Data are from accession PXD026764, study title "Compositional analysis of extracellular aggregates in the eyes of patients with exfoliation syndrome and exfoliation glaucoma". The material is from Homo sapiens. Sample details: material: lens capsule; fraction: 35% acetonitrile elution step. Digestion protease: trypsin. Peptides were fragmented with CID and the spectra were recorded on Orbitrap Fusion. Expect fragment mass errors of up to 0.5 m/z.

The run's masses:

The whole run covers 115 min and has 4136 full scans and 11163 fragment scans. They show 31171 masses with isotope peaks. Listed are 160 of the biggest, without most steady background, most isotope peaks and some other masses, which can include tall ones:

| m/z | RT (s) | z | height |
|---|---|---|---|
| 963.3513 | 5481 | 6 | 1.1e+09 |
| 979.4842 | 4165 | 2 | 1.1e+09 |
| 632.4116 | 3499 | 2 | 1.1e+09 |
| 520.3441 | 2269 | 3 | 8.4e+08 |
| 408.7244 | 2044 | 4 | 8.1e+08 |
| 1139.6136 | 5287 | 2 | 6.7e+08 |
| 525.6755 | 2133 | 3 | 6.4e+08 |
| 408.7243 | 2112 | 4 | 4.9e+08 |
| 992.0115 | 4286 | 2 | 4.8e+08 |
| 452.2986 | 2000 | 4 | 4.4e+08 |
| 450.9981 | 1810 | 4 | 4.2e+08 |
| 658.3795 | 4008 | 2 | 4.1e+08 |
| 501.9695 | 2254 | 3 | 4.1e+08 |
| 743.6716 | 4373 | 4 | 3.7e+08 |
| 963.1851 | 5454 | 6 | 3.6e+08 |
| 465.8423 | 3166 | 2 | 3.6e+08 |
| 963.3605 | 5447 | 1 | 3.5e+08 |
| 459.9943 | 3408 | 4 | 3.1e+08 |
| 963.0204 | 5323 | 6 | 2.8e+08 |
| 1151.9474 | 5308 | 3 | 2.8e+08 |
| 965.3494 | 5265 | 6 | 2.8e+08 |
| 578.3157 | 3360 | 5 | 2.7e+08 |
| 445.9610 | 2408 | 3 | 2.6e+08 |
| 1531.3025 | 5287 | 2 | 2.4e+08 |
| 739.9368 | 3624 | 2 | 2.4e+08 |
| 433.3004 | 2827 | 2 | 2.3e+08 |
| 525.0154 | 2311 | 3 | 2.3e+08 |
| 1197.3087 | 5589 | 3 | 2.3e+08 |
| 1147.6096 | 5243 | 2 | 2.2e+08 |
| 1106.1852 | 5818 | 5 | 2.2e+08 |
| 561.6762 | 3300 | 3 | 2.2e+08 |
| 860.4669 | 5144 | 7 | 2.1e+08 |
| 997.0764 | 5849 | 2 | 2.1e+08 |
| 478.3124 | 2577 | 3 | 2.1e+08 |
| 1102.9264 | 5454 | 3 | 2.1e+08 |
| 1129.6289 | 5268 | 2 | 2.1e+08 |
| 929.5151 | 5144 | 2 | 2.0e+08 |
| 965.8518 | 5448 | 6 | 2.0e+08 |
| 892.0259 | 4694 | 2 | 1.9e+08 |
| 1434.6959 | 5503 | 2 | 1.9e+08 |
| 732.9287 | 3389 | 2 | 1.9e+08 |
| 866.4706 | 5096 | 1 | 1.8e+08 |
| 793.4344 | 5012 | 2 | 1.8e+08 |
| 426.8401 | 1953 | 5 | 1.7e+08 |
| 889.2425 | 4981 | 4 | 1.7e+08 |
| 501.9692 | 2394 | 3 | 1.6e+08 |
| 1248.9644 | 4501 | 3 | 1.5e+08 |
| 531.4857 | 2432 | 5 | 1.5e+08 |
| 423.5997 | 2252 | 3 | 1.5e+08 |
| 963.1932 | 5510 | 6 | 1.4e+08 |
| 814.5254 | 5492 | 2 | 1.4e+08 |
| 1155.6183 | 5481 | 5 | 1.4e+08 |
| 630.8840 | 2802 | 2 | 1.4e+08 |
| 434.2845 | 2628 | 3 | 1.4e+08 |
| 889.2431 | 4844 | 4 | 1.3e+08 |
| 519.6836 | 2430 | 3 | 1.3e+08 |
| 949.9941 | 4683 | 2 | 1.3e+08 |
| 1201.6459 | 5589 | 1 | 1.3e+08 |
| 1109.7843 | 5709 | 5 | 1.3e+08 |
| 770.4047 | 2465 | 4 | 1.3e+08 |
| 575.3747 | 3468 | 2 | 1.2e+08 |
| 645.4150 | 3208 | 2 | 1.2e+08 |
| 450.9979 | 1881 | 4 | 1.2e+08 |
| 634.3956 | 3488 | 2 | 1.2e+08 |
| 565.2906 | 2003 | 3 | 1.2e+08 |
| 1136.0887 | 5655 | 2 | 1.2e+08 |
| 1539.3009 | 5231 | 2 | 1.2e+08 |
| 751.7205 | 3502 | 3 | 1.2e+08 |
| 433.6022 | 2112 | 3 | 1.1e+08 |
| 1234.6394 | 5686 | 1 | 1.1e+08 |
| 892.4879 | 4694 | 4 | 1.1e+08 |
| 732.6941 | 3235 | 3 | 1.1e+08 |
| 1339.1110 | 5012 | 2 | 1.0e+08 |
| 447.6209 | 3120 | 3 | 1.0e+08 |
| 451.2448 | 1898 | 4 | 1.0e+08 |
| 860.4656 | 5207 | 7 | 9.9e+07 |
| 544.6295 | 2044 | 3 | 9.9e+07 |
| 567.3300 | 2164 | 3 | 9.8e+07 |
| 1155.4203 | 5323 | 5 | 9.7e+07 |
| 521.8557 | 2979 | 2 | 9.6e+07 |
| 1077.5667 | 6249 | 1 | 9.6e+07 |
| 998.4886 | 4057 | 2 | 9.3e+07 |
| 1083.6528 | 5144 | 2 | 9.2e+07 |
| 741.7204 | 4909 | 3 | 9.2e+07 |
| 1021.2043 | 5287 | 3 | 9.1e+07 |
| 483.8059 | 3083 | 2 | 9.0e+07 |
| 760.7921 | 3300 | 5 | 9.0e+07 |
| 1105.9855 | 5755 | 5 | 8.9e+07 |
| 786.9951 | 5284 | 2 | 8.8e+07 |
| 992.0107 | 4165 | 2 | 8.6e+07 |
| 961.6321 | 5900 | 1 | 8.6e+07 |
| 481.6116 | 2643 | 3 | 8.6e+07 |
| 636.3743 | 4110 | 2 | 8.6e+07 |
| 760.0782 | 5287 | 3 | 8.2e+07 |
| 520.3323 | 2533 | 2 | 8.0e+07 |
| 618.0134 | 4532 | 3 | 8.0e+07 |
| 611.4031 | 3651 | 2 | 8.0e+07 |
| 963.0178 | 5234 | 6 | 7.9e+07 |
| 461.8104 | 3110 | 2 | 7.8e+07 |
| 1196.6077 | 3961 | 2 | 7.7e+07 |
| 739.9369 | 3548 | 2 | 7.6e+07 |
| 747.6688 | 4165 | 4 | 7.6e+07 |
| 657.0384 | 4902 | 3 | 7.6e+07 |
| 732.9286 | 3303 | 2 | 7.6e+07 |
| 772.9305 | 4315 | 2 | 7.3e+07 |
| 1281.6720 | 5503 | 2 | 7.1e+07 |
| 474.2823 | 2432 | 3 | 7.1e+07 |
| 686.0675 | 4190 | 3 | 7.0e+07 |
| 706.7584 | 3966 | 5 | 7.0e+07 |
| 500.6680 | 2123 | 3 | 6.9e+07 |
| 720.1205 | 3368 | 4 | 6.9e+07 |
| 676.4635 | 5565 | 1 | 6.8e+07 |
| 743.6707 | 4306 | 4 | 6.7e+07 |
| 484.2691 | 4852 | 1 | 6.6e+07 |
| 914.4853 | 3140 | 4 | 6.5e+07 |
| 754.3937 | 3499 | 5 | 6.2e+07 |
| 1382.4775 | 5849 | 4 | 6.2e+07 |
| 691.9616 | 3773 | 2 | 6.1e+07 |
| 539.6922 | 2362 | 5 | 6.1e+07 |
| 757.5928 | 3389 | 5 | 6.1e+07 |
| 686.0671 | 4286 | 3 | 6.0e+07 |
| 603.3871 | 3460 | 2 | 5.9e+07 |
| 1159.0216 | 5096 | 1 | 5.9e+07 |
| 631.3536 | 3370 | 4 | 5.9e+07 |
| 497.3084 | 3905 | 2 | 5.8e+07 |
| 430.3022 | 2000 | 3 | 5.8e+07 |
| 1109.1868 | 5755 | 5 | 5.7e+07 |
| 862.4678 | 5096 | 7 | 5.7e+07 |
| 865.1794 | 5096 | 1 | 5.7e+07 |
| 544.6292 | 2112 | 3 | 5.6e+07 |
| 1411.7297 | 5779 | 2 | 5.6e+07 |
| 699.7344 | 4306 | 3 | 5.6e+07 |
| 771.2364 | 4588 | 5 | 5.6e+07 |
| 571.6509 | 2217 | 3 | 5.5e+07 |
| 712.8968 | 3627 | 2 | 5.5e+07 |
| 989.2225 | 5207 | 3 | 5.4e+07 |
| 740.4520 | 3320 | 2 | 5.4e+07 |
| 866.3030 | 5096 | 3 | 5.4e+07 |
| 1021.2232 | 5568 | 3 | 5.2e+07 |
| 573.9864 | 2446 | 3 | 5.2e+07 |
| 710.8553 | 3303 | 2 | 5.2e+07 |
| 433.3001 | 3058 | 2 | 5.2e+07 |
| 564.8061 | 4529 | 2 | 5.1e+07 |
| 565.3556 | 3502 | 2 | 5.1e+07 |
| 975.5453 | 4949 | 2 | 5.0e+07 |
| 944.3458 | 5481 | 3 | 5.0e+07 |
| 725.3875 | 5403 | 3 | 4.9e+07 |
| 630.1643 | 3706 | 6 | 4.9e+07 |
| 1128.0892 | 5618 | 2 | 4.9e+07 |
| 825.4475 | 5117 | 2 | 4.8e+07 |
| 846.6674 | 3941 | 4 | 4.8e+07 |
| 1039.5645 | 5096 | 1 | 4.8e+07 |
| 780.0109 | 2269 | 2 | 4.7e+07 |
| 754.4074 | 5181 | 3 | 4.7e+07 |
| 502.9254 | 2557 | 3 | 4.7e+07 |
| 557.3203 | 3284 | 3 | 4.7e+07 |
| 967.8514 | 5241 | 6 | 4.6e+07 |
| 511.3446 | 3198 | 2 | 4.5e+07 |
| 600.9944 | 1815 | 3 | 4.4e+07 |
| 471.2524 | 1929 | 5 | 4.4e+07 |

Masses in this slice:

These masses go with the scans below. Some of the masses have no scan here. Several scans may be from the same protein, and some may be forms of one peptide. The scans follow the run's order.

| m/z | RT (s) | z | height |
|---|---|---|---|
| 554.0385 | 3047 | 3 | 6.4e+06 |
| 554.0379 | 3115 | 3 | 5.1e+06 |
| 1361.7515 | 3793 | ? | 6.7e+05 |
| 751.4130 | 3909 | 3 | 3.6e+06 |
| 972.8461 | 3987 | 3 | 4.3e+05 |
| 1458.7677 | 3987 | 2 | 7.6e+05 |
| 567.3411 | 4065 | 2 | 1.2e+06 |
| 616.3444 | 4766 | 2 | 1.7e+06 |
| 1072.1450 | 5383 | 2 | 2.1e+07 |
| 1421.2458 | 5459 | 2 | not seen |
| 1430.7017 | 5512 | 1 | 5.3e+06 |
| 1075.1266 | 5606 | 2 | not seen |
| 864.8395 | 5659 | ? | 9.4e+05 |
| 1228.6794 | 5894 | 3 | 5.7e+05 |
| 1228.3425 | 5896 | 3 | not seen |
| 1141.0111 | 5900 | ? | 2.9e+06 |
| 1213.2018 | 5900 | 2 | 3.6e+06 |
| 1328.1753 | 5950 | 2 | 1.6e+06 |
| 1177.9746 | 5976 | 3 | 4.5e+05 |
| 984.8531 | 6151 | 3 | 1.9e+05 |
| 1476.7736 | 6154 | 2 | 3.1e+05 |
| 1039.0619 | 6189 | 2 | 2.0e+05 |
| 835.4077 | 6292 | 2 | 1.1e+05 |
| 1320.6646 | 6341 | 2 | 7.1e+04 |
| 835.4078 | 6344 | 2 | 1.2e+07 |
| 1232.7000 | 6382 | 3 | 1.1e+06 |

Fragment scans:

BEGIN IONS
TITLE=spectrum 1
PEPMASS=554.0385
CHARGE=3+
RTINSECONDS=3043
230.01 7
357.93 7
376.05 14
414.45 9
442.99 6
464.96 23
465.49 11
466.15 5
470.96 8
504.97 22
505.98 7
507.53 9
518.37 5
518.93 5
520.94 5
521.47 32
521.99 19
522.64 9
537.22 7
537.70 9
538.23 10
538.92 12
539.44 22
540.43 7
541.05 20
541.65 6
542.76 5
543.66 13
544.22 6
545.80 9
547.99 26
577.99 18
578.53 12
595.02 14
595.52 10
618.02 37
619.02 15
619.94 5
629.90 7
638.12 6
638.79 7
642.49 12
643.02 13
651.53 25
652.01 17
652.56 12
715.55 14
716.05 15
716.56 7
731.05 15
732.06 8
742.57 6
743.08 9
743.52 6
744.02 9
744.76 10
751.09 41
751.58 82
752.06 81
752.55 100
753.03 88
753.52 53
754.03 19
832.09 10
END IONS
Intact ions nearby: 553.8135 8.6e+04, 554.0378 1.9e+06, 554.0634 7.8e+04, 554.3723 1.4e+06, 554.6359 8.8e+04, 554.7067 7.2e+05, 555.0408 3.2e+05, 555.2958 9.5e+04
Identified fragments:
- 376.05: y1 +K[TMT6plex]
- 504.97: y2 +E
- 618.02: y3 +I
- 731.05: y4 +L
- 832.09: y5 +T
- 595.02: y6^2 +K[TMT6plex]
- 651.53: y7^2 +I
- 470.96: b2 +[TMT6plex]-QI
- 414.45: b3^2 +K[TMT6plex]
- 464.96: b4^2 +T
- 521.47: b5^2 +L
- 577.99: b6^2 +I
- 442.99: a2
- 547.99: p-H2O^3
- 505.98: y2 M+1
- 619.02: y3 M+1
- 732.06: y4 M+1
Peptide: [TMT6plex]-QIK[TMT6plex]TLIEK[TMT6plex]
Confidence in the match: very high, 99%
Alternatives: none
Source protein: Clusterin (CLU, P10909)

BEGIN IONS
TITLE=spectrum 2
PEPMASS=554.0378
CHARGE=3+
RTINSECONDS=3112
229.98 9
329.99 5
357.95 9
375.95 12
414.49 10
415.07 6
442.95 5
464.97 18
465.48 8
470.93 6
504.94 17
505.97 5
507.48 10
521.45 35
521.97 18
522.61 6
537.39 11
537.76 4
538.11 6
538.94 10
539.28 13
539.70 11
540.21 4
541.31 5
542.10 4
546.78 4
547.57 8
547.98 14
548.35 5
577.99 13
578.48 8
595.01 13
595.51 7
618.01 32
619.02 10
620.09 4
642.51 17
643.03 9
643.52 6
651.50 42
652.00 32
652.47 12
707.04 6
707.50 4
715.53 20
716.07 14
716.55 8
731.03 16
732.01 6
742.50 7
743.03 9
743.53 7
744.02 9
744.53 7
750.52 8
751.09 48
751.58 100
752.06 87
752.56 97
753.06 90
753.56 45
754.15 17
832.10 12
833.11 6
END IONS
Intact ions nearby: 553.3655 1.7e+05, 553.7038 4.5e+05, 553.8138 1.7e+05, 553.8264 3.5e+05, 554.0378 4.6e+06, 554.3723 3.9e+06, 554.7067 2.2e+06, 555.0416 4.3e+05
Same precursor as scan 1. The peaks in common include scan 1's b6^2, y1, y2, y3, y4, y5, y6^2 and y7^2.
Identified fragments:
- 375.95: y1 +K[TMT6plex]
- 504.94: y2 +E
- 618.01: y3 +I
- 731.03: y4 +L
- 832.10: y5 +T
- 595.01: y6^2 +K[TMT6plex]
- 651.50: y7^2 +I
- 357.95: b1 +[TMT6plex]-Q
- 470.93: b2 +I
- 414.49: b3^2 +K[TMT6plex]
- 464.97: b4^2 +T
- 521.45: b5^2 +L
- 577.99: b6^2 +I
- 329.99: a1
- 442.95: a2
- 547.98: p-H2O^3
- 505.97: y2 M+1
- 619.02: y3 M+1
- 732.01: y4 M+1
- 833.11: y5 M+1
Peptide: [TMT6plex]-QIK[TMT6plex]TLIEK[TMT6plex]
Confidence in the match: very high, 98%
Alternatives: none
Source protein: Clusterin (CLU, P10909)

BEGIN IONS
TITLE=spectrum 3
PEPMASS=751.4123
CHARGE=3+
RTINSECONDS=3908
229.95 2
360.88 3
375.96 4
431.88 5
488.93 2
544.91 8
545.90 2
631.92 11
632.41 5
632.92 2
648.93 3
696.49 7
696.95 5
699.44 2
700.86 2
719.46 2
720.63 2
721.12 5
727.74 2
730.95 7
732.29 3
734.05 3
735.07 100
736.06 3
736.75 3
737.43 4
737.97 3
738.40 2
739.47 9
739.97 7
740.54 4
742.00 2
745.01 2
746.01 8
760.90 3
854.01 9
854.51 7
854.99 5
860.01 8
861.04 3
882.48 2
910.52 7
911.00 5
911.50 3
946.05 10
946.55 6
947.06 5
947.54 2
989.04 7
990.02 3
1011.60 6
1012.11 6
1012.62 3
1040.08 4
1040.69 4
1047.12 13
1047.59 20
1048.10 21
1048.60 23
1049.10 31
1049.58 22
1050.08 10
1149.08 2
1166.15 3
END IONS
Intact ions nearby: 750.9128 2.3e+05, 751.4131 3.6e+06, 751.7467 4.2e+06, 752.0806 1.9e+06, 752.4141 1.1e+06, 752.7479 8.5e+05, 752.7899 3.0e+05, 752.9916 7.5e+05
Identified fragments:
- 375.96: y1 +K[TMT6plex]
- 488.93: y2 +L
- 648.93: y3 +C[Carbamidomethyl]
- 746.01: y4 +P
- 696.49: y7^2 +EC[Carbamidomethyl]K[TMT6plex]
- 854.01: y9^2 +WE
- 946.05: y11^2 +AL
- 360.88: b1 +[TMT6plex]-M
- 431.88: b2 +A
- 544.91: b3 +L
- 730.95: b4 +W
- 860.01: b5 +E
- 989.04: b6 +E
- 1149.08: b7 +C[Carbamidomethyl]
- 631.92: y6^2 or y3-NH3
- 545.90: b3 M+1
- 861.04: b5 M+1
- 990.02: b6 M+1
Peptide: [TMT6plex]-MALWEEC[Carbamidomethyl]K[TMT6plex]PC[Carbamidomethyl]LK[TMT6plex]
Confidence in the match: high, 90%
Alternatives: none
Source protein: Clusterin (CLU, P10909)

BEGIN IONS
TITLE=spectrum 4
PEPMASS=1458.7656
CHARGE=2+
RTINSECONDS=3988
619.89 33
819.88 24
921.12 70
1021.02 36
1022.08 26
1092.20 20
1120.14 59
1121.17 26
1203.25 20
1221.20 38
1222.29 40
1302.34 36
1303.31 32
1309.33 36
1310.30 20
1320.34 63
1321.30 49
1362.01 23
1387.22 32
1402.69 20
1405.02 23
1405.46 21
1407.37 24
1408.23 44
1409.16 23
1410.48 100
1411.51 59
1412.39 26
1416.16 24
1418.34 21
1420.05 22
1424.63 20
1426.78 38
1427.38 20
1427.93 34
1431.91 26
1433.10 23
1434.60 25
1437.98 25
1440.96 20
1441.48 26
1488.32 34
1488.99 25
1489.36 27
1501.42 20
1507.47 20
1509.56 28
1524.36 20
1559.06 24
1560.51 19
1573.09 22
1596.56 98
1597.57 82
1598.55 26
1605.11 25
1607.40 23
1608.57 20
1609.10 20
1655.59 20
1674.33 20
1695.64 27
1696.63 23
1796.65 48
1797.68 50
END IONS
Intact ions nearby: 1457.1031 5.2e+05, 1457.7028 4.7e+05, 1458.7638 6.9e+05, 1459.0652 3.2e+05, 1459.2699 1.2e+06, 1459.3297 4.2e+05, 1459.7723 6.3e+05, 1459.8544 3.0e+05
Identified fragments:
- 921.12: y7
- 1222.29: y10 +STI
- 1309.33: y11 +S
- 1410.48: y12 +T
- 1509.56: y13 +V
- 1596.56: y14 +S
- 1695.64: y15 +V
- 1796.65: y16 +T
- 619.89: b4
- 1021.02: b8
- 1120.14: b9 +V
- 1221.20: b10 +T
- 1320.34: b11 +V
- 1407.37: b12 +S
- 1607.40: b14 +VT
- 1203.25: b10-H2O
- 1302.34: b11-H2O
- 1092.20: a9 or y20^2
- 1022.08: b8 M+1
- 1121.17: b9 M+1
- 1303.31: b11-H2O M+1
- 1310.30: y11 M+1
- 1321.30: b11 M+1
- 1411.51: y12 M+1
- 1597.57: y14 M+1
- 1608.57: b14 M+1
- 1696.63: y15 M+1
- 1797.68: y16 M+1
Peptide: [TMT6plex]-MSGDLSSNVTVSVTSSTISSNVASK[TMT6plex]
Confidence in the match: high, 90%
Alternatives: none
Source protein: Keratin, type II cytoskeletal 2 epidermal (KRT2, P35908) (or a close relative), a common contaminant

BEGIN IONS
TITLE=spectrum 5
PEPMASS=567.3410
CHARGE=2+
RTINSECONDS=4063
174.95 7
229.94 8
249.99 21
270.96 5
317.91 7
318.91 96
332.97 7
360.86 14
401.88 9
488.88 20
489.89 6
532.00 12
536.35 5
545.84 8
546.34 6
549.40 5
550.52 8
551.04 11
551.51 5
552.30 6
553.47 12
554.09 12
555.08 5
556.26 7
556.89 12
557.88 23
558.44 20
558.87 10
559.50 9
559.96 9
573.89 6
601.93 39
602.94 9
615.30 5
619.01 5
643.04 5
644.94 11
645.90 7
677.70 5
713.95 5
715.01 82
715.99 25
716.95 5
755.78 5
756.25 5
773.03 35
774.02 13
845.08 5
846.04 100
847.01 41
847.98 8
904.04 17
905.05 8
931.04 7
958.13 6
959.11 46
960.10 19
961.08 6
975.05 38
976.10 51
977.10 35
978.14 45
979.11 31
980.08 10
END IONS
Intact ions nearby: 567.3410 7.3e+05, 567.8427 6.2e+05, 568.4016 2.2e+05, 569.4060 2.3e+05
Identified fragments:
- 532.00: y4
- 644.94: y5 +I
- 773.03: y6 +Q
- 360.86: b1 +[TMT6plex]-M
- 488.88: b2 +Q
- 601.93: b3 +I
- 715.01: b4 +L
- 846.04: b5 +M
- 959.11: b6 +I
- 401.88: y3-NH3
- 332.97: a1
- 573.89: a3
- 557.88: p-H2O^2
- 489.89: b2 M+1
- 602.94: b3 M+1
- 715.99: b4 M+1
- 774.02: y6 M+1
- 847.01: b5 M+1
- 960.10: b6 M+1
Peptide: [TMT6plex]-MQILMIR
Confidence in the match: high, 95%
Alternatives: none
Source protein: Vascular endothelial growth factor B (VEGFB, P49765)

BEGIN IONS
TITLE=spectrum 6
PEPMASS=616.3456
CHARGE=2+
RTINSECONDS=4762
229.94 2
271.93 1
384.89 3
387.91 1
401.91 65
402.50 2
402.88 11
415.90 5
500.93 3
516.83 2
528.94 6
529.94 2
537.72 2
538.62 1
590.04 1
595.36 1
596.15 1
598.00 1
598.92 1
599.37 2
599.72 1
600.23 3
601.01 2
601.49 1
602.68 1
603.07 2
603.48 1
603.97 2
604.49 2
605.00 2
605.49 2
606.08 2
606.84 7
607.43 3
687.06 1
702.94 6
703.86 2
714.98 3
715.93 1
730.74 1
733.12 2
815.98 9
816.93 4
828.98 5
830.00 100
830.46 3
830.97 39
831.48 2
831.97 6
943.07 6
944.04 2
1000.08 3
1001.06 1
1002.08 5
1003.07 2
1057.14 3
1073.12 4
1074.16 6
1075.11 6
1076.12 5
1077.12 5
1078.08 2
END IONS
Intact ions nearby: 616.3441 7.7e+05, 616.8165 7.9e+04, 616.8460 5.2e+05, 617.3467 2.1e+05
Identified fragments:
- 401.91: y4
- 702.94: y6 +WD
- 815.98: y7 +L
- 415.90: b1 +[TMT6plex]-W
- 528.94: b2 +L
- 714.98: b3 +W
- 830.00: b4 +D
- 943.07: b5 +I
- 1000.08: b6 +G
- 1057.14: b7 +G
- 384.89: y4-NH3
- 500.93: a2
- 529.94: b2 M+1
- 703.86: y6 M+1
- 715.93: b3 M+1
- 816.93: y7 M+1
- 944.04: b5 M+1
- 1001.06: b6 M+1
Peptide: [TMT6plex]-WLWDIGGR
Confidence in the match: high, 90%
Alternatives: none
Source protein: FRAS1-related extracellular matrix protein 1 (FREM1, Q5H8C1)

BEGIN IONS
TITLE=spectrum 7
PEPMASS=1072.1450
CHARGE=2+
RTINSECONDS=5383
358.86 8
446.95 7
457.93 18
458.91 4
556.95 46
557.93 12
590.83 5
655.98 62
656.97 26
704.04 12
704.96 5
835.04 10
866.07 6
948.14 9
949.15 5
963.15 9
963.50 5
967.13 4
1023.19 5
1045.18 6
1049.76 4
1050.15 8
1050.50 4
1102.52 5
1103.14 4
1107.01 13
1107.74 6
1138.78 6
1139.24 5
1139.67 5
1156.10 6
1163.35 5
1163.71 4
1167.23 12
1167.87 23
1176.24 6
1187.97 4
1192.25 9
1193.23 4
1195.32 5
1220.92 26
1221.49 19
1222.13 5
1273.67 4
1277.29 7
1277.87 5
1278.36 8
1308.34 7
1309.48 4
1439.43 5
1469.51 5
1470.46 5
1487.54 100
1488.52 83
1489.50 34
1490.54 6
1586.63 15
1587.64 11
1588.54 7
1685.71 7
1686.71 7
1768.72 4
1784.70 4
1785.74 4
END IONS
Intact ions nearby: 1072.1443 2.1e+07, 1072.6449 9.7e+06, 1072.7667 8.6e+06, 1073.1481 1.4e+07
Identified fragments:
- 446.95: y2 +AK[TMT6plex]
- 704.04: y5 +GTV
- 835.04: y6 +M
- 948.14: y7 +L
- 1176.24: y9 +VE
- 1277.29: y10 +T
- 1487.54: y12 +PL
- 1586.63: y13 +V
- 1685.71: y14 +V
- 1784.70: y15 +V
- 358.86: b1 +[TMT6plex]-E
- 457.93: b2 +V
- 556.95: b3 +V
- 655.98: b4 +V
- 866.07: b6 +PL
- 967.13: b7 +T
- 1195.32: b9 +VE
- 1308.34: b10 +L
- 1439.43: b11 +M
- 1469.51: y12-H2O
- 1470.46: y12-NH3
- 1167.23: a9
- 458.91: b2 M+1
- 557.93: b3 M+1
- 656.97: b4 M+1
- 704.96: y5 M+1
- 1309.48: b10 M+1
- 1488.52: y12 M+1
- 1587.64: y13 M+1
- 1686.71: y14 M+1
- 1785.74: y15 M+1
Peptide: [TMT6plex]-EVVVPLTVELMGTVAK[TMT6plex]
Confidence in the match: very high, 98%
Alternatives: none
Source protein: Vascular endothelial growth factor B (VEGFB, P49765)

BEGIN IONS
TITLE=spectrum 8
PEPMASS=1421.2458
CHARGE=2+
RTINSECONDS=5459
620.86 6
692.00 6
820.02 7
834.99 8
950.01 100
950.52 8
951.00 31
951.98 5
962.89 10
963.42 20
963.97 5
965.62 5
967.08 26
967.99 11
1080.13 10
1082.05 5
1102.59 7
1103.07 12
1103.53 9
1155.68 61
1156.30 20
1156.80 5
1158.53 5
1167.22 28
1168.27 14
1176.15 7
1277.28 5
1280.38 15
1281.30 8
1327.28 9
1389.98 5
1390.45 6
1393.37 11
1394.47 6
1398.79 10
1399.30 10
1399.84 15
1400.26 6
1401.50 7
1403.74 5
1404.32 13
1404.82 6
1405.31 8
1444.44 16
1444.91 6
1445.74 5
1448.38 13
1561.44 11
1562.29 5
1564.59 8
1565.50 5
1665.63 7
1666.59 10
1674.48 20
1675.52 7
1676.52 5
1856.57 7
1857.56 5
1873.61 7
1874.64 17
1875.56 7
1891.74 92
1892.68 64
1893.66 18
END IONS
Identified fragments:
- 692.00: y4
- 820.02: y5 +Q
- 967.08: y6 +F
- 1080.13: y7 +L
- 1167.22: y8 +S
- 1280.38: y9 +I
- 1393.37: y10 +I
- 1564.59: y12 +GN
- 1665.63: y13 +T
- 1891.74: y15 +PE
- 834.99: b6
- 950.01: b7 +D
- 1176.15: b9 +PE
- 1277.28: b10 +T
- 1448.38: b12 +GN
- 1561.44: b13 +I
- 1674.48: b14 +I
- 1874.64: b16 +SL
- 1873.61: y15-H2O
- 1856.57: b16-H2O
- 967.99: y6 M+1
- 1168.27: y8 M+1
- 1281.30: y9 M+1
- 1394.47: y10 M+1
- 1562.29: b13 M+1
- 1565.50: y12 M+1
- 1675.52: b14 M+1
- 1875.56: b16 M+1
- 1892.68: y15 M+1
Peptide: [TMT6plex]-AVTGYNDPETGNIISLFQAMNK[TMT6plex]
Confidence in the match: very high, 99%
Alternatives: none
Source protein: Desmoplakin (DSP, P15924)

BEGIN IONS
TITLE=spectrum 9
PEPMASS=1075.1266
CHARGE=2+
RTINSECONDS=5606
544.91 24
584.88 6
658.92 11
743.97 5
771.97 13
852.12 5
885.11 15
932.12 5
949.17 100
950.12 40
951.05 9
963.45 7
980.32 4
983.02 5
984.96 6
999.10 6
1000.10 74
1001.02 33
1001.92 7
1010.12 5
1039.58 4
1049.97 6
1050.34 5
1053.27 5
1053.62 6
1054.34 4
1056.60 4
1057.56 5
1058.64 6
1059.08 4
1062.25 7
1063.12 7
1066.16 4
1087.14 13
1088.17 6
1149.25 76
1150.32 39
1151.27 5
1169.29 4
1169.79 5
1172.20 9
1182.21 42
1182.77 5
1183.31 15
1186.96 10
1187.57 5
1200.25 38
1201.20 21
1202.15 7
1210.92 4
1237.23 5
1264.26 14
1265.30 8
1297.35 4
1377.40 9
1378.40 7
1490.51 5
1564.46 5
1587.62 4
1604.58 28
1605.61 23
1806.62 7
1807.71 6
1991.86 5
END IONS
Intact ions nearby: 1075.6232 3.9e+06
Identified fragments:
- 584.88: y5
- 852.12: y8 +GPL
- 949.17: y9 +P
- 1062.25: y10 +I
- 1149.25: y11 +S
- 1264.26: y12 +D
- 1377.40: y13 +L
- 1490.51: y14 +L
- 1604.58: y15 +N
- 1806.62: y17 +SD
- 544.91: b3 +[TMT6plex]-LSD
- 658.92: b4 +N
- 771.97: b5 +L
- 885.11: b6 +L
- 1000.10: b7 +D
- 1087.14: b8 +S
- 1200.25: b9 +I
- 1297.35: b10 +P
- 1564.46: b13 +GPL
- 932.12: y9-NH3
- 1587.62: y15-NH3
- 1182.21: b9-H2O
- 743.97: a5
- 1172.20: a9
- 950.12: y9 M+1
- 1001.02: b7 M+1
- 1088.17: b8 M+1
- 1150.32: y11 M+1
- 1201.20: b9 M+1
- 1265.30: y12 M+1
- 1378.40: y13 M+1
- 1605.61: y15 M+1
- 1807.71: y17 M+1
Peptide: [TMT6plex]-LSDNLLDSIPGPLPLSLR
Confidence in the match: very high, 99%
Alternatives: none
Source protein: Opticin (OPTC, Q9UBM4)

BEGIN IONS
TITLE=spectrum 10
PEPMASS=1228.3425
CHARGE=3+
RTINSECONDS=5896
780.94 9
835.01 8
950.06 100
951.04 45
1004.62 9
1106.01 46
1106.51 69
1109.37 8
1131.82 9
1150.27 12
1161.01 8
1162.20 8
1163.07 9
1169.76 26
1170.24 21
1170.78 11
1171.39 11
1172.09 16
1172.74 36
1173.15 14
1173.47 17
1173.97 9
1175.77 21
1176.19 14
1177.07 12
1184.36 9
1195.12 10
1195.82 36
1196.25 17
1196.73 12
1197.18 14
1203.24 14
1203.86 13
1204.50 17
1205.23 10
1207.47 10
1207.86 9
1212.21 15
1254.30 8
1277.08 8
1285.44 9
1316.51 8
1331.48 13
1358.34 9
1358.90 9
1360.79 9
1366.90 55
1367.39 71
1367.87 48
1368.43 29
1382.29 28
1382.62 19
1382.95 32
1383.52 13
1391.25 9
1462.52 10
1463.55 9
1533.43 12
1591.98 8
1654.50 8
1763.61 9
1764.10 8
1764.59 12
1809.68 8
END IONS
Identified fragments:
- 1203.86: y17^2
- 1254.30: y18^2 +T
- 1367.39: y20^2 +PE
- 1591.98: y24^2
- 1533.43: b24^2
- 1654.50: b26^2 +IE
- 1109.37: y15-H2O^2
- 1316.51: b11-H2O
Peptide: [TMT6plex]-AVTGYNDPETGNIISLFQAMNK[TMT6plex]ELIEK[TMT6plex]
Confidence in the match: high, 90%
Alternatives: none
Source protein: Desmoplakin (DSP, P15924)

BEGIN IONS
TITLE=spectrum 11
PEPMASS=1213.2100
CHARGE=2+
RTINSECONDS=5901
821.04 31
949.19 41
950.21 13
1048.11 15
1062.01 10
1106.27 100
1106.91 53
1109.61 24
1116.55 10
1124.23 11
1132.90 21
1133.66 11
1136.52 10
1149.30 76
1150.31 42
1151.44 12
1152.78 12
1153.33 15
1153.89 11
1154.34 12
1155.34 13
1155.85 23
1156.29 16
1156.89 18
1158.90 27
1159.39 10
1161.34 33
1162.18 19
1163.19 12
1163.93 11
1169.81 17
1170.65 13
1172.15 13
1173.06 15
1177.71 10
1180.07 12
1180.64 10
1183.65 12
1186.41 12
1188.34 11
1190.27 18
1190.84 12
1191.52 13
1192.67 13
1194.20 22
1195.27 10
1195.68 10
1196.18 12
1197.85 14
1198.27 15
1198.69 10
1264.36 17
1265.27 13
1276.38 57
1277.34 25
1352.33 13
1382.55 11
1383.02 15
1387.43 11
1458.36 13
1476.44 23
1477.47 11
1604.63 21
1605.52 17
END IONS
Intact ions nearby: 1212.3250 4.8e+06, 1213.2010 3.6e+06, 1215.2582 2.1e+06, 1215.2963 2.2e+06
Identified fragments: -
Peptide: no confident match

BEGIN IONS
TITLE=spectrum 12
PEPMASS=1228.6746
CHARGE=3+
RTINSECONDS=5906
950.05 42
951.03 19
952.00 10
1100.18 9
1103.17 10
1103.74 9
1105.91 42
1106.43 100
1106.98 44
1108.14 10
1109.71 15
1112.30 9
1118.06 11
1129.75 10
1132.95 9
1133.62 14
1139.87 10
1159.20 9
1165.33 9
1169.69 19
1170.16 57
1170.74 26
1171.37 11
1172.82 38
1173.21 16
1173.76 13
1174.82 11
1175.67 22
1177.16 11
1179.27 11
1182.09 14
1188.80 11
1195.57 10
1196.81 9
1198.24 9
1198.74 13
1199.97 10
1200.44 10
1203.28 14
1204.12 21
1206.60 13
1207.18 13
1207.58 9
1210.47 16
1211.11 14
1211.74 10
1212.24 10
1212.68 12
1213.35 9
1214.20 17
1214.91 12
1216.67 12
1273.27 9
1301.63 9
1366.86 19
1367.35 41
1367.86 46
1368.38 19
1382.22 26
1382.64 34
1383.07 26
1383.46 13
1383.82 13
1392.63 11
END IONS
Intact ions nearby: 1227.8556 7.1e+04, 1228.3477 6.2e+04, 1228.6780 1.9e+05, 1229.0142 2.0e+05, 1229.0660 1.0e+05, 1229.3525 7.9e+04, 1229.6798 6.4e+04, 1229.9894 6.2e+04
Identified fragments:
- 1367.35: y20^2
Peptide: [TMT6plex]-AVTGYNDPETGNIISLFQAMNK[TMT6plex]ELIEK[TMT6plex] with an M+1 precursor
Confidence in the match: very low, 30%
Alternatives: another sequence or form [moderate, 70%]
Source protein: Desmoplakin (DSP, P15924), if the peptide is right

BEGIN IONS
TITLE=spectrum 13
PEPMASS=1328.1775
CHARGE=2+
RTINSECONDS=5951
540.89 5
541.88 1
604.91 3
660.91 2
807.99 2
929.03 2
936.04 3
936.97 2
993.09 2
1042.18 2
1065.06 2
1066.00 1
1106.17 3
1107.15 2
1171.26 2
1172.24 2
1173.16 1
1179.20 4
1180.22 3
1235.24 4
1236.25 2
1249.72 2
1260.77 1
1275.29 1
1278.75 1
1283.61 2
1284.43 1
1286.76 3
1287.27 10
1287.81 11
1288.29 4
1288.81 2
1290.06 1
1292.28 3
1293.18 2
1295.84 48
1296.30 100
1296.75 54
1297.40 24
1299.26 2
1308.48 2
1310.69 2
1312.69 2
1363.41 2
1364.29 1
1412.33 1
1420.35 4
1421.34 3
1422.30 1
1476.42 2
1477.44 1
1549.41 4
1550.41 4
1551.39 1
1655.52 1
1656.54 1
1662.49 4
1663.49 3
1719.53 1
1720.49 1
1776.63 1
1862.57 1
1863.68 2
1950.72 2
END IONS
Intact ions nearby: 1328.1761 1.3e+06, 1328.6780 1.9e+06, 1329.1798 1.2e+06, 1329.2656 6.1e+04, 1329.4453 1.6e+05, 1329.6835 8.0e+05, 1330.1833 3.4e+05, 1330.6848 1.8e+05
Identified fragments:
- 936.04: y7
- 1179.20: y9 +NE
- 1292.28: y10 +L
- 1420.35: y11 +Q
- 1549.41: y12 +E
- 1662.49: y13 +L
- 604.91: b3 +[TMT6plex]-M[Oxidation]LN[Deamidated]
- 1106.17: b8
- 1235.24: b9 +E
- 1363.41: b10 +Q
- 1476.42: b11 +L
- 1719.53: b13 +NE
- 936.97: y7 M+1
- 1107.15: b8 M+1
- 1180.22: y9 M+1
- 1236.25: b9 M+1
- 1293.18: y10 M+1
- 1364.29: b10 M+1
- 1421.34: y11 M+1
- 1477.44: b11 M+1
- 1550.41: y12 M+1
- 1663.49: y13 M+1
- 1720.49: b13 M+1
Peptide: [TMT6plex]-M[Oxidation]LN[Deamidated]TSSLLEQLNEQFNWVSR
Confidence in the match: low, 55%
Alternatives: another sequence or form [low, 45%]
Source protein: Clusterin (CLU, P10909), if the peptide is right

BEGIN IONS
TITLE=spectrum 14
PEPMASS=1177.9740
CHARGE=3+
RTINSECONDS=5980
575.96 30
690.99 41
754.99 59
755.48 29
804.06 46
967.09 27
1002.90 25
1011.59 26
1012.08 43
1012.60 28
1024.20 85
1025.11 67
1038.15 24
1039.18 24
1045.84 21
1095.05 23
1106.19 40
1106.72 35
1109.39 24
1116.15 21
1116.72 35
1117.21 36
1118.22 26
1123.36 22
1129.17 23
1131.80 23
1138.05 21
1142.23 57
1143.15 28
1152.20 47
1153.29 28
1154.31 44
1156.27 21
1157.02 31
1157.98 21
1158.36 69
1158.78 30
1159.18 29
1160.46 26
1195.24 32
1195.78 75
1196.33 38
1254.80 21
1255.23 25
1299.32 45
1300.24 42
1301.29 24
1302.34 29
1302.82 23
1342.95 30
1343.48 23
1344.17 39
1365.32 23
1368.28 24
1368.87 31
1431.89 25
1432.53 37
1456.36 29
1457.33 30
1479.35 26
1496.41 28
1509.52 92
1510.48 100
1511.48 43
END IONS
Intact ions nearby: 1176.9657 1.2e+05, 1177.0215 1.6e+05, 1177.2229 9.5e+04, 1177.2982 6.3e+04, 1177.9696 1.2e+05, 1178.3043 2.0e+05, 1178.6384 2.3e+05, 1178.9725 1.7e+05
Identified fragments:
- 575.96: y3 +SLK[TMT6plex]
- 690.99: y4 +D
- 804.06: y5 +I
- 967.09: y6 +Y
- 1024.20: y7 +G
- 1152.20: y8 +Q
- 1299.32: y9 +F
- 1509.52: y11 +PI
- 1038.15: y16^2
- 1195.78: y19^2 +GTR
- 1302.34: y21^2 +NV
- 1431.89: y23^2 +QM
- 1142.23: b9
- 1456.36: b12 +GTR
- 1012.08: b17^2
- 1117.21: b19^2 +PI
- 1254.80: b21^2 +FQ
- 1002.90: b17-H2O^2
- 1025.11: y7 M+1
- 1143.15: b9 M+1
- 1153.29: y8 M+1
- 1457.33: b12 M+1
- 1510.48: y11 M+1
Peptide: WELLQQMNVGTRPINLEPIFQGYIDSLK[TMT6plex]
Confidence in the match: high, 90%
Alternatives: none
Source protein: Keratin, type II cytoskeletal 2 epidermal (KRT2, P35908) (or a close relative), a common contaminant

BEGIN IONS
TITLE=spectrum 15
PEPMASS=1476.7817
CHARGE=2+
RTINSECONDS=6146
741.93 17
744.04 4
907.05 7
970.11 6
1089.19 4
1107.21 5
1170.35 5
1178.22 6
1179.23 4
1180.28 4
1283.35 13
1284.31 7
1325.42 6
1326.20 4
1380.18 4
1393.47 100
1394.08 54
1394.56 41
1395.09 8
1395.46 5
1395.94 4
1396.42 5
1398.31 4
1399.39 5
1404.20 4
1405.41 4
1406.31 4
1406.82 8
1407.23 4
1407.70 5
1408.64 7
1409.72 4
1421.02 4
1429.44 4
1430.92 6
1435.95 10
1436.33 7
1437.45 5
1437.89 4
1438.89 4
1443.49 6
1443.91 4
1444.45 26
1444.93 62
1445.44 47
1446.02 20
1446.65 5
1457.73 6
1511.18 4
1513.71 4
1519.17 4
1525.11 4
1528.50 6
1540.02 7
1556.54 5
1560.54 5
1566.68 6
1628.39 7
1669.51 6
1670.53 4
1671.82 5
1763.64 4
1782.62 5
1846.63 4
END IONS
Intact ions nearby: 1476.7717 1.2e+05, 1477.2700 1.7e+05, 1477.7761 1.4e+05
Identified fragments:
- 741.93: y7
- 970.11: y9 +LD
- 1170.35: y11 +SL
- 1283.35: y12 +I
- 1398.31: y13 +D
- 1556.54: y15 +AS
- 744.04: b5
- 907.05: b6 +Y
- 1107.21: b8 +SL
- 1178.22: b9 +A
- 1325.42: b10 +M[Oxidation]
- 1669.51: b14
- 1782.62: b15 +I
- 1089.19: b8-H2O
- 1179.23: b9 M+1
- 1284.31: y12 M+1
- 1399.39: y13 M+1
- 1670.53: b14 M+1
Peptide: [TMT6plex]-VAGTWYSLAM[Oxidation]AASDISLLDAQSAPLR
Confidence in the match: high, 90%
Alternatives: none
Source protein: Beta-lactoglobulin (LGB, P02754, Bos taurus), a common contaminant

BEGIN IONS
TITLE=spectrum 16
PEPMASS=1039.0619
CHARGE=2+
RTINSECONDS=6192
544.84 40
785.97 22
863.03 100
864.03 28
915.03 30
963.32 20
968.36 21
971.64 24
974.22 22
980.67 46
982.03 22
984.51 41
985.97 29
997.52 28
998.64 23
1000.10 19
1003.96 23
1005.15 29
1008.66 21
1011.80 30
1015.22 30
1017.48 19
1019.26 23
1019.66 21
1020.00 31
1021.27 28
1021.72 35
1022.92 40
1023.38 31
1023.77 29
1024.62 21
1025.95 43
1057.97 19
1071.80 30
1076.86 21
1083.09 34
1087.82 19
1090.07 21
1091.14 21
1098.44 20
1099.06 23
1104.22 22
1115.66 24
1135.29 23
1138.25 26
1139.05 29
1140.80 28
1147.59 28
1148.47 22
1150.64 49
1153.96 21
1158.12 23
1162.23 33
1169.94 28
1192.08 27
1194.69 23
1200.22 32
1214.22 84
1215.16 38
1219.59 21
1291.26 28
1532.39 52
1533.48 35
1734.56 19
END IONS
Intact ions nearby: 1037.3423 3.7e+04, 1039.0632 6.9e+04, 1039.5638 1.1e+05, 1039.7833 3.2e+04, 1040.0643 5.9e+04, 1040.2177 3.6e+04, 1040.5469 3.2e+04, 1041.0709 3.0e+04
Identified fragments:
- 863.03: y7
- 1162.23: y10 +ALD
- 1291.26: y11 +E
- 1532.39: y13 +LQ
- 1734.56: y15 +SD
- 544.84: b3 +[TMT6plex]-LSD
- 785.97: b5 +LQ
- 915.03: b6 +E
- 1214.22: b9 +ALD
- 864.03: y7 M+1
- 1215.16: b9 M+1
- 1533.48: y13 M+1
Peptide: [TMT6plex]-LSDLQEALDQALNYVR
Confidence in the match: high, 90%
Alternatives: none
Source protein: Laminin subunit alpha-4 (LAMA4, Q16363)

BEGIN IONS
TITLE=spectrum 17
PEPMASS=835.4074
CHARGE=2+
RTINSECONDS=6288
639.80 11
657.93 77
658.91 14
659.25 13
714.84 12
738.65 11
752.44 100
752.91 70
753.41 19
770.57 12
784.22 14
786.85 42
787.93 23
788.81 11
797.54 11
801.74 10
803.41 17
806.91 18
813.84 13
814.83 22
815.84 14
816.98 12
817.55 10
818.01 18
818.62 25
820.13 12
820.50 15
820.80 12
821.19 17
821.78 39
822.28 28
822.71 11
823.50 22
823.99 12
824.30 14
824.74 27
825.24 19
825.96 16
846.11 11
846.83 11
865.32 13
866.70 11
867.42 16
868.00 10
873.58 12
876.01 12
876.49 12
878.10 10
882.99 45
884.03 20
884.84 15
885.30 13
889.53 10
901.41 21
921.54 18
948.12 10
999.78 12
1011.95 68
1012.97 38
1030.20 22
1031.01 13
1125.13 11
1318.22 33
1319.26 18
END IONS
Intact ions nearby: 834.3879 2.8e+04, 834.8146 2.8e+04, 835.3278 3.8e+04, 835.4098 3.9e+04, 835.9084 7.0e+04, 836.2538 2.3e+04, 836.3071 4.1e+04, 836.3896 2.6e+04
Identified fragments:
- 639.80: y4
- 786.85: y5 +F
- 1011.95: y8 +GPA
- 1125.13: y9 +I
- 657.93: b3 +[TMT6plex]-EWI
- 882.99: b6 +GPA
- 1030.20: b7 +F
- 1318.22: b9 +C[Carbamidomethyl]Q
- 658.91: b3 M+1
- 787.93: y5 M+1
- 884.03: b6 M+1
- 1012.97: y8 M+1
- 1031.01: b7 M+1
- 1319.26: b9 M+1
Peptide: [TMT6plex]-EWIGPAFC[Carbamidomethyl]QWF
Confidence in the match: high, 90%
Alternatives: none
Source protein: Carboxypeptidase A6 (CPA6, Q8N4T0)

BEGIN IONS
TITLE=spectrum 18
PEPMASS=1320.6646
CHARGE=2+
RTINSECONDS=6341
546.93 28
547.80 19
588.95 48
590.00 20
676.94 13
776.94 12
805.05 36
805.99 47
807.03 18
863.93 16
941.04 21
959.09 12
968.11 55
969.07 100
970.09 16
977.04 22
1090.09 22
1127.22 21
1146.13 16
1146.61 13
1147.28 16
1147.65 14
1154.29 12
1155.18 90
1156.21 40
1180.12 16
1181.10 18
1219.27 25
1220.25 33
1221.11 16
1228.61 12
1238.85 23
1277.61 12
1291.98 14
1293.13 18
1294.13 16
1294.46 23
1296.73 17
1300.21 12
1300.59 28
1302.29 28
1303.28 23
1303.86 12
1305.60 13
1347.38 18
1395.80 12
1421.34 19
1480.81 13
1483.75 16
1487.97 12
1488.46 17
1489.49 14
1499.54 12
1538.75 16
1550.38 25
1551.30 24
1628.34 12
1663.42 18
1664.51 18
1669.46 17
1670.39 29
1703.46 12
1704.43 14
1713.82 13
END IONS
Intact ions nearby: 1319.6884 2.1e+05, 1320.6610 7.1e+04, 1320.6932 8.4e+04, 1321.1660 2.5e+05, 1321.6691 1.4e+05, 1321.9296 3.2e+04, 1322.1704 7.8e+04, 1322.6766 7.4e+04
Identified fragments:
- 546.93: y4
- 1180.12: y9
- 1293.13: y10 +L
- 1421.34: y11 +Q
- 1550.38: y12 +E
- 1663.42: y13 +L
- 588.95: b3 +[TMT6plex]-MLN[Deamidated]
- 776.94: b5 +TS
- 977.04: b7 +SL
- 1219.27: b9 +LE
- 1347.38: b10 +Q
- 1703.46: b13 +LNE
- 959.09: b7-H2O
- 590.00: b3 M+1
- 1294.13: y10 M+1
- 1551.30: y12 M+1
- 1664.51: y13 M+1
- 1704.43: b13 M+1
Peptide: [TMT6plex]-MLN[Deamidated]TSSLLEQLNEQFN[Deamidated]WVSR
Confidence in the match: very low, 30%
Alternatives: [TMT6plex]-MLN[Deamidated]TSSLLEQLNEQ[Deamidated]FNWVSR [very low, 5%]; [TMT6plex]-MLN[Deamidated]TSSLLEQLN[Deamidated]EQFNWVSR [very low, 5%]; another sequence or form [low, 60%]
The peaks do not settle the modification site.
Source protein: Clusterin (CLU, P10909), if the peptide is right

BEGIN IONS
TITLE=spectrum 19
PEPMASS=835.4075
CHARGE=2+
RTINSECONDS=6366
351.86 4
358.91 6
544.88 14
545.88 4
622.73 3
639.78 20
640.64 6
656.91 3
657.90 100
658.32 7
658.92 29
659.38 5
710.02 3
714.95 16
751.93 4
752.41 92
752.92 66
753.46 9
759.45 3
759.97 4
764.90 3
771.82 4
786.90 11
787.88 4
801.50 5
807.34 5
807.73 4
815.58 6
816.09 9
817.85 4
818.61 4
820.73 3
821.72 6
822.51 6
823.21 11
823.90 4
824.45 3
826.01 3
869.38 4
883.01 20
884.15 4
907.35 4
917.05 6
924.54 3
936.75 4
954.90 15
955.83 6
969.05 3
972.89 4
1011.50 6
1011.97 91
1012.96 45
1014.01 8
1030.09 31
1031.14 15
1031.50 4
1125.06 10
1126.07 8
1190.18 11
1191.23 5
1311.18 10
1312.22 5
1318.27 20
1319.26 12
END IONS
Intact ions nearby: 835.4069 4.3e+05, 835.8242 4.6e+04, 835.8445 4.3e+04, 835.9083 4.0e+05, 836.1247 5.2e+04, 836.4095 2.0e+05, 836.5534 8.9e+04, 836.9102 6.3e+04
Same precursor as scan 17. The peaks in common include that scan's b3, b6, b7, b9, y4, y5, y8 and y9.
Identified fragments:
- 351.86: y2 +WF
- 639.78: y4 +C[Carbamidomethyl]Q
- 786.90: y5 +F
- 1011.97: y8 +GPA
- 1125.06: y9 +I
- 1311.18: y10 +W
- 358.91: b1 +[TMT6plex]-E
- 544.88: b2 +W
- 657.90: b3 +I
- 714.95: b4 +G
- 883.01: b6 +PA
- 1030.09: b7 +F
- 1190.18: b8 +C[Carbamidomethyl]
- 1318.27: b9 +Q
- 826.01: p-H2O^2
- 545.88: b2 M+1
- 640.64: y4 M+1
- 787.88: y5 M+1
- 884.15: b6 M+1
- 1012.96: y8 M+1
- 1031.14: b7 M+1
- 1126.07: y9 M+1
- 1191.23: b8 M+1
- 1312.22: y10 M+1
- 1319.26: b9 M+1
Peptide: [TMT6plex]-EWIGPAFC[Carbamidomethyl]QWF
Confidence in the match: very high, 99%
Alternatives: none
Source protein: Carboxypeptidase A6 (CPA6, Q8N4T0)

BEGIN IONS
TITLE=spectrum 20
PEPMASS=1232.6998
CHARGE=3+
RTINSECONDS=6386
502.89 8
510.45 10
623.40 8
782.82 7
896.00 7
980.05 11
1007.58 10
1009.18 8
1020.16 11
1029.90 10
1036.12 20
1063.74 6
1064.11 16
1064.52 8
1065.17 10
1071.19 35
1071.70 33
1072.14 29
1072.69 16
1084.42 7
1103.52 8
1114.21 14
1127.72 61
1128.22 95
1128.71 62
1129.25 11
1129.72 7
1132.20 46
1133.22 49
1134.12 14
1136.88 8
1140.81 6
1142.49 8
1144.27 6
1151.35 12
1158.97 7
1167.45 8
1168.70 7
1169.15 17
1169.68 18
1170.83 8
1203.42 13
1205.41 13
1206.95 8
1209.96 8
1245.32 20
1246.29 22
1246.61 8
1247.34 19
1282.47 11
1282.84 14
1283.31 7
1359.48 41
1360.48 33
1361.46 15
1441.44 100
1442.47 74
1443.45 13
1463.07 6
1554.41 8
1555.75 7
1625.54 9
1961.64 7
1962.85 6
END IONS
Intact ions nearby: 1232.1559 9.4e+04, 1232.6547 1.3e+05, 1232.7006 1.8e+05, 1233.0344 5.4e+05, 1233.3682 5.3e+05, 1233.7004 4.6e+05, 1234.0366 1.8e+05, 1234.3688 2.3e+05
Identified fragments:
- 1132.20: y10
- 1245.32: y11 +L
- 1441.44: y13 +PV
- 1554.41: y14 +L
- 1625.54: y15 +A
- 1169.15: y21^2
- 1020.16: b7
- 510.45: b7^2
- 1133.22: b8 +L
- 1246.29: b9 +I
- 1359.48: b10 +L
- 1036.12: b16^2
- 1071.19: b17^2 +A
- 1128.22: b18^2 +L
- 1282.84: b21^2 +PVL
- 1114.21: y10-H2O
- 1167.45: b19-H2O^2
- 623.40: y11^2 or b9^2
- 1134.12: b8 M+1
- 1360.48: b10 M+1
- 1442.47: y13 M+1
Peptide: [TMT6plex]-LLHALQDLILPEN[Deamidated]QLEALPVLPSGIEFLDVR
Confidence in the match: low, 60%
Alternatives: [TMT6plex]-LLHALQDLILPENQ[Deamidated]LEALPVLPSGIEFLDVR [very low, 20%]; another sequence or form [very low, 20%]
The peaks do not settle the modification site.
Source protein: Opticin (OPTC, Q9UBM4), if the peptide is right

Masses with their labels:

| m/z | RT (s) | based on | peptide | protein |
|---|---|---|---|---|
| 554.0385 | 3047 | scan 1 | [TMT6plex]-QIK[TMT6plex]TLIEK[TMT6plex] | CLU |
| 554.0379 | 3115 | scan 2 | [TMT6plex]-QIK[TMT6plex]TLIEK[TMT6plex] | CLU |
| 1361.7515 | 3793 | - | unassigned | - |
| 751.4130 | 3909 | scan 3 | [TMT6plex]-MALWEEC[Carbamidomethyl]K[TMT6plex]PC[Carbamidomethyl]LK[TMT6plex] | CLU |
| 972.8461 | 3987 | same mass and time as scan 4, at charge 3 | [TMT6plex]-MSGDLSSNVTVSVTSSTISSNVASK[TMT6plex] | KRT2 (or a close relative), a contaminant |
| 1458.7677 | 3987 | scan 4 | [TMT6plex]-MSGDLSSNVTVSVTSSTISSNVASK[TMT6plex] | KRT2 (or a close relative), a contaminant |
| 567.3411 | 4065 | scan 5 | [TMT6plex]-MQILMIR | VEGFB |
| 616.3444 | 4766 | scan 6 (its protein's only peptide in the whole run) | [TMT6plex]-WLWDIGGR | FREM1 (rests on one peptide) |
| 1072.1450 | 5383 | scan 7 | [TMT6plex]-EVVVPLTVELMGTVAK[TMT6plex] | VEGFB |
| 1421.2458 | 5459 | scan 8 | [TMT6plex]-AVTGYNDPETGNIISLFQAMNK[TMT6plex] | DSP |
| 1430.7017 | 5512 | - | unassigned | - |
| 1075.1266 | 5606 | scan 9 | [TMT6plex]-LSDNLLDSIPGPLPLSLR | OPTC |
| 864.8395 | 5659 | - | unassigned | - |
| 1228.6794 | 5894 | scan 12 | [TMT6plex]-AVTGYNDPETGNIISLFQAMNK[TMT6plex]ELIEK[TMT6plex] with an M+1 precursor (only a guess) | DSP, if the peptide is right |
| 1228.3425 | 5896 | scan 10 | [TMT6plex]-AVTGYNDPETGNIISLFQAMNK[TMT6plex]ELIEK[TMT6plex] | DSP |
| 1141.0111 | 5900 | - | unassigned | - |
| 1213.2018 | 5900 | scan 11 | unassigned | - |
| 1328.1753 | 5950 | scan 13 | [TMT6plex]-M[Oxidation]LN[Deamidated]TSSLLEQLNEQFNWVSR (uncertain) | CLU, if the peptide is right |
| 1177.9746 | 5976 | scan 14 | WELLQQMNVGTRPINLEPIFQGYIDSLK[TMT6plex] | KRT2 (or a close relative), a contaminant |
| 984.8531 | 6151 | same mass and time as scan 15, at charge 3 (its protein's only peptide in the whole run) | [TMT6plex]-VAGTWYSLAM[Oxidation]AASDISLLDAQSAPLR | LGB of Bos taurus, a contaminant (rests on one peptide) |
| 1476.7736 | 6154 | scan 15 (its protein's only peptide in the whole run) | [TMT6plex]-VAGTWYSLAM[Oxidation]AASDISLLDAQSAPLR | LGB of Bos taurus, a contaminant (rests on one peptide) |
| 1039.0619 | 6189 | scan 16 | [TMT6plex]-LSDLQEALDQALNYVR | LAMA4 |
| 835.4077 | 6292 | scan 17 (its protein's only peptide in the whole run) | [TMT6plex]-EWIGPAFC[Carbamidomethyl]QWF | CPA6 (rests on one peptide) |
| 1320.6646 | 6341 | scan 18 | [TMT6plex]-MLN[Deamidated]TSSLLEQLNEQFN[Deamidated]WVSR (only a guess) | CLU, if the peptide is right |
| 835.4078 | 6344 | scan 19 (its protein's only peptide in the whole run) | [TMT6plex]-EWIGPAFC[Carbamidomethyl]QWF | CPA6 (rests on one peptide) |
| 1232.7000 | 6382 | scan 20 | [TMT6plex]-LLHALQDLILPEN[Deamidated]QLEALPVLPSGIEFLDVR (uncertain) | OPTC, if the peptide is right |

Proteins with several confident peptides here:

- Scans 1, 2 and 3: 2 peptides of Clusterin (CLU, P10909). These scans cover residues 55-62 and 107-118 of its 449 residues. Scans 13 and 18 may belong here too.
- Scans 4 and 14: 2 peptides of Keratin, type II cytoskeletal 2 epidermal (KRT2, P35908), a common contaminant. These scans cover residues 210-237 and 491-515 of its 639 residues.
- Scans 5 and 7: 2 peptides of Vascular endothelial growth factor B (VEGFB, P49765). These scans cover residues 51-66 and 99-105 of its 207 residues.
- Scans 8 and 10: 2 peptides of Desmoplakin (DSP, P15924). These scans cover residues 2335-2361 of its 2871 residues. Scan 12 may belong here too.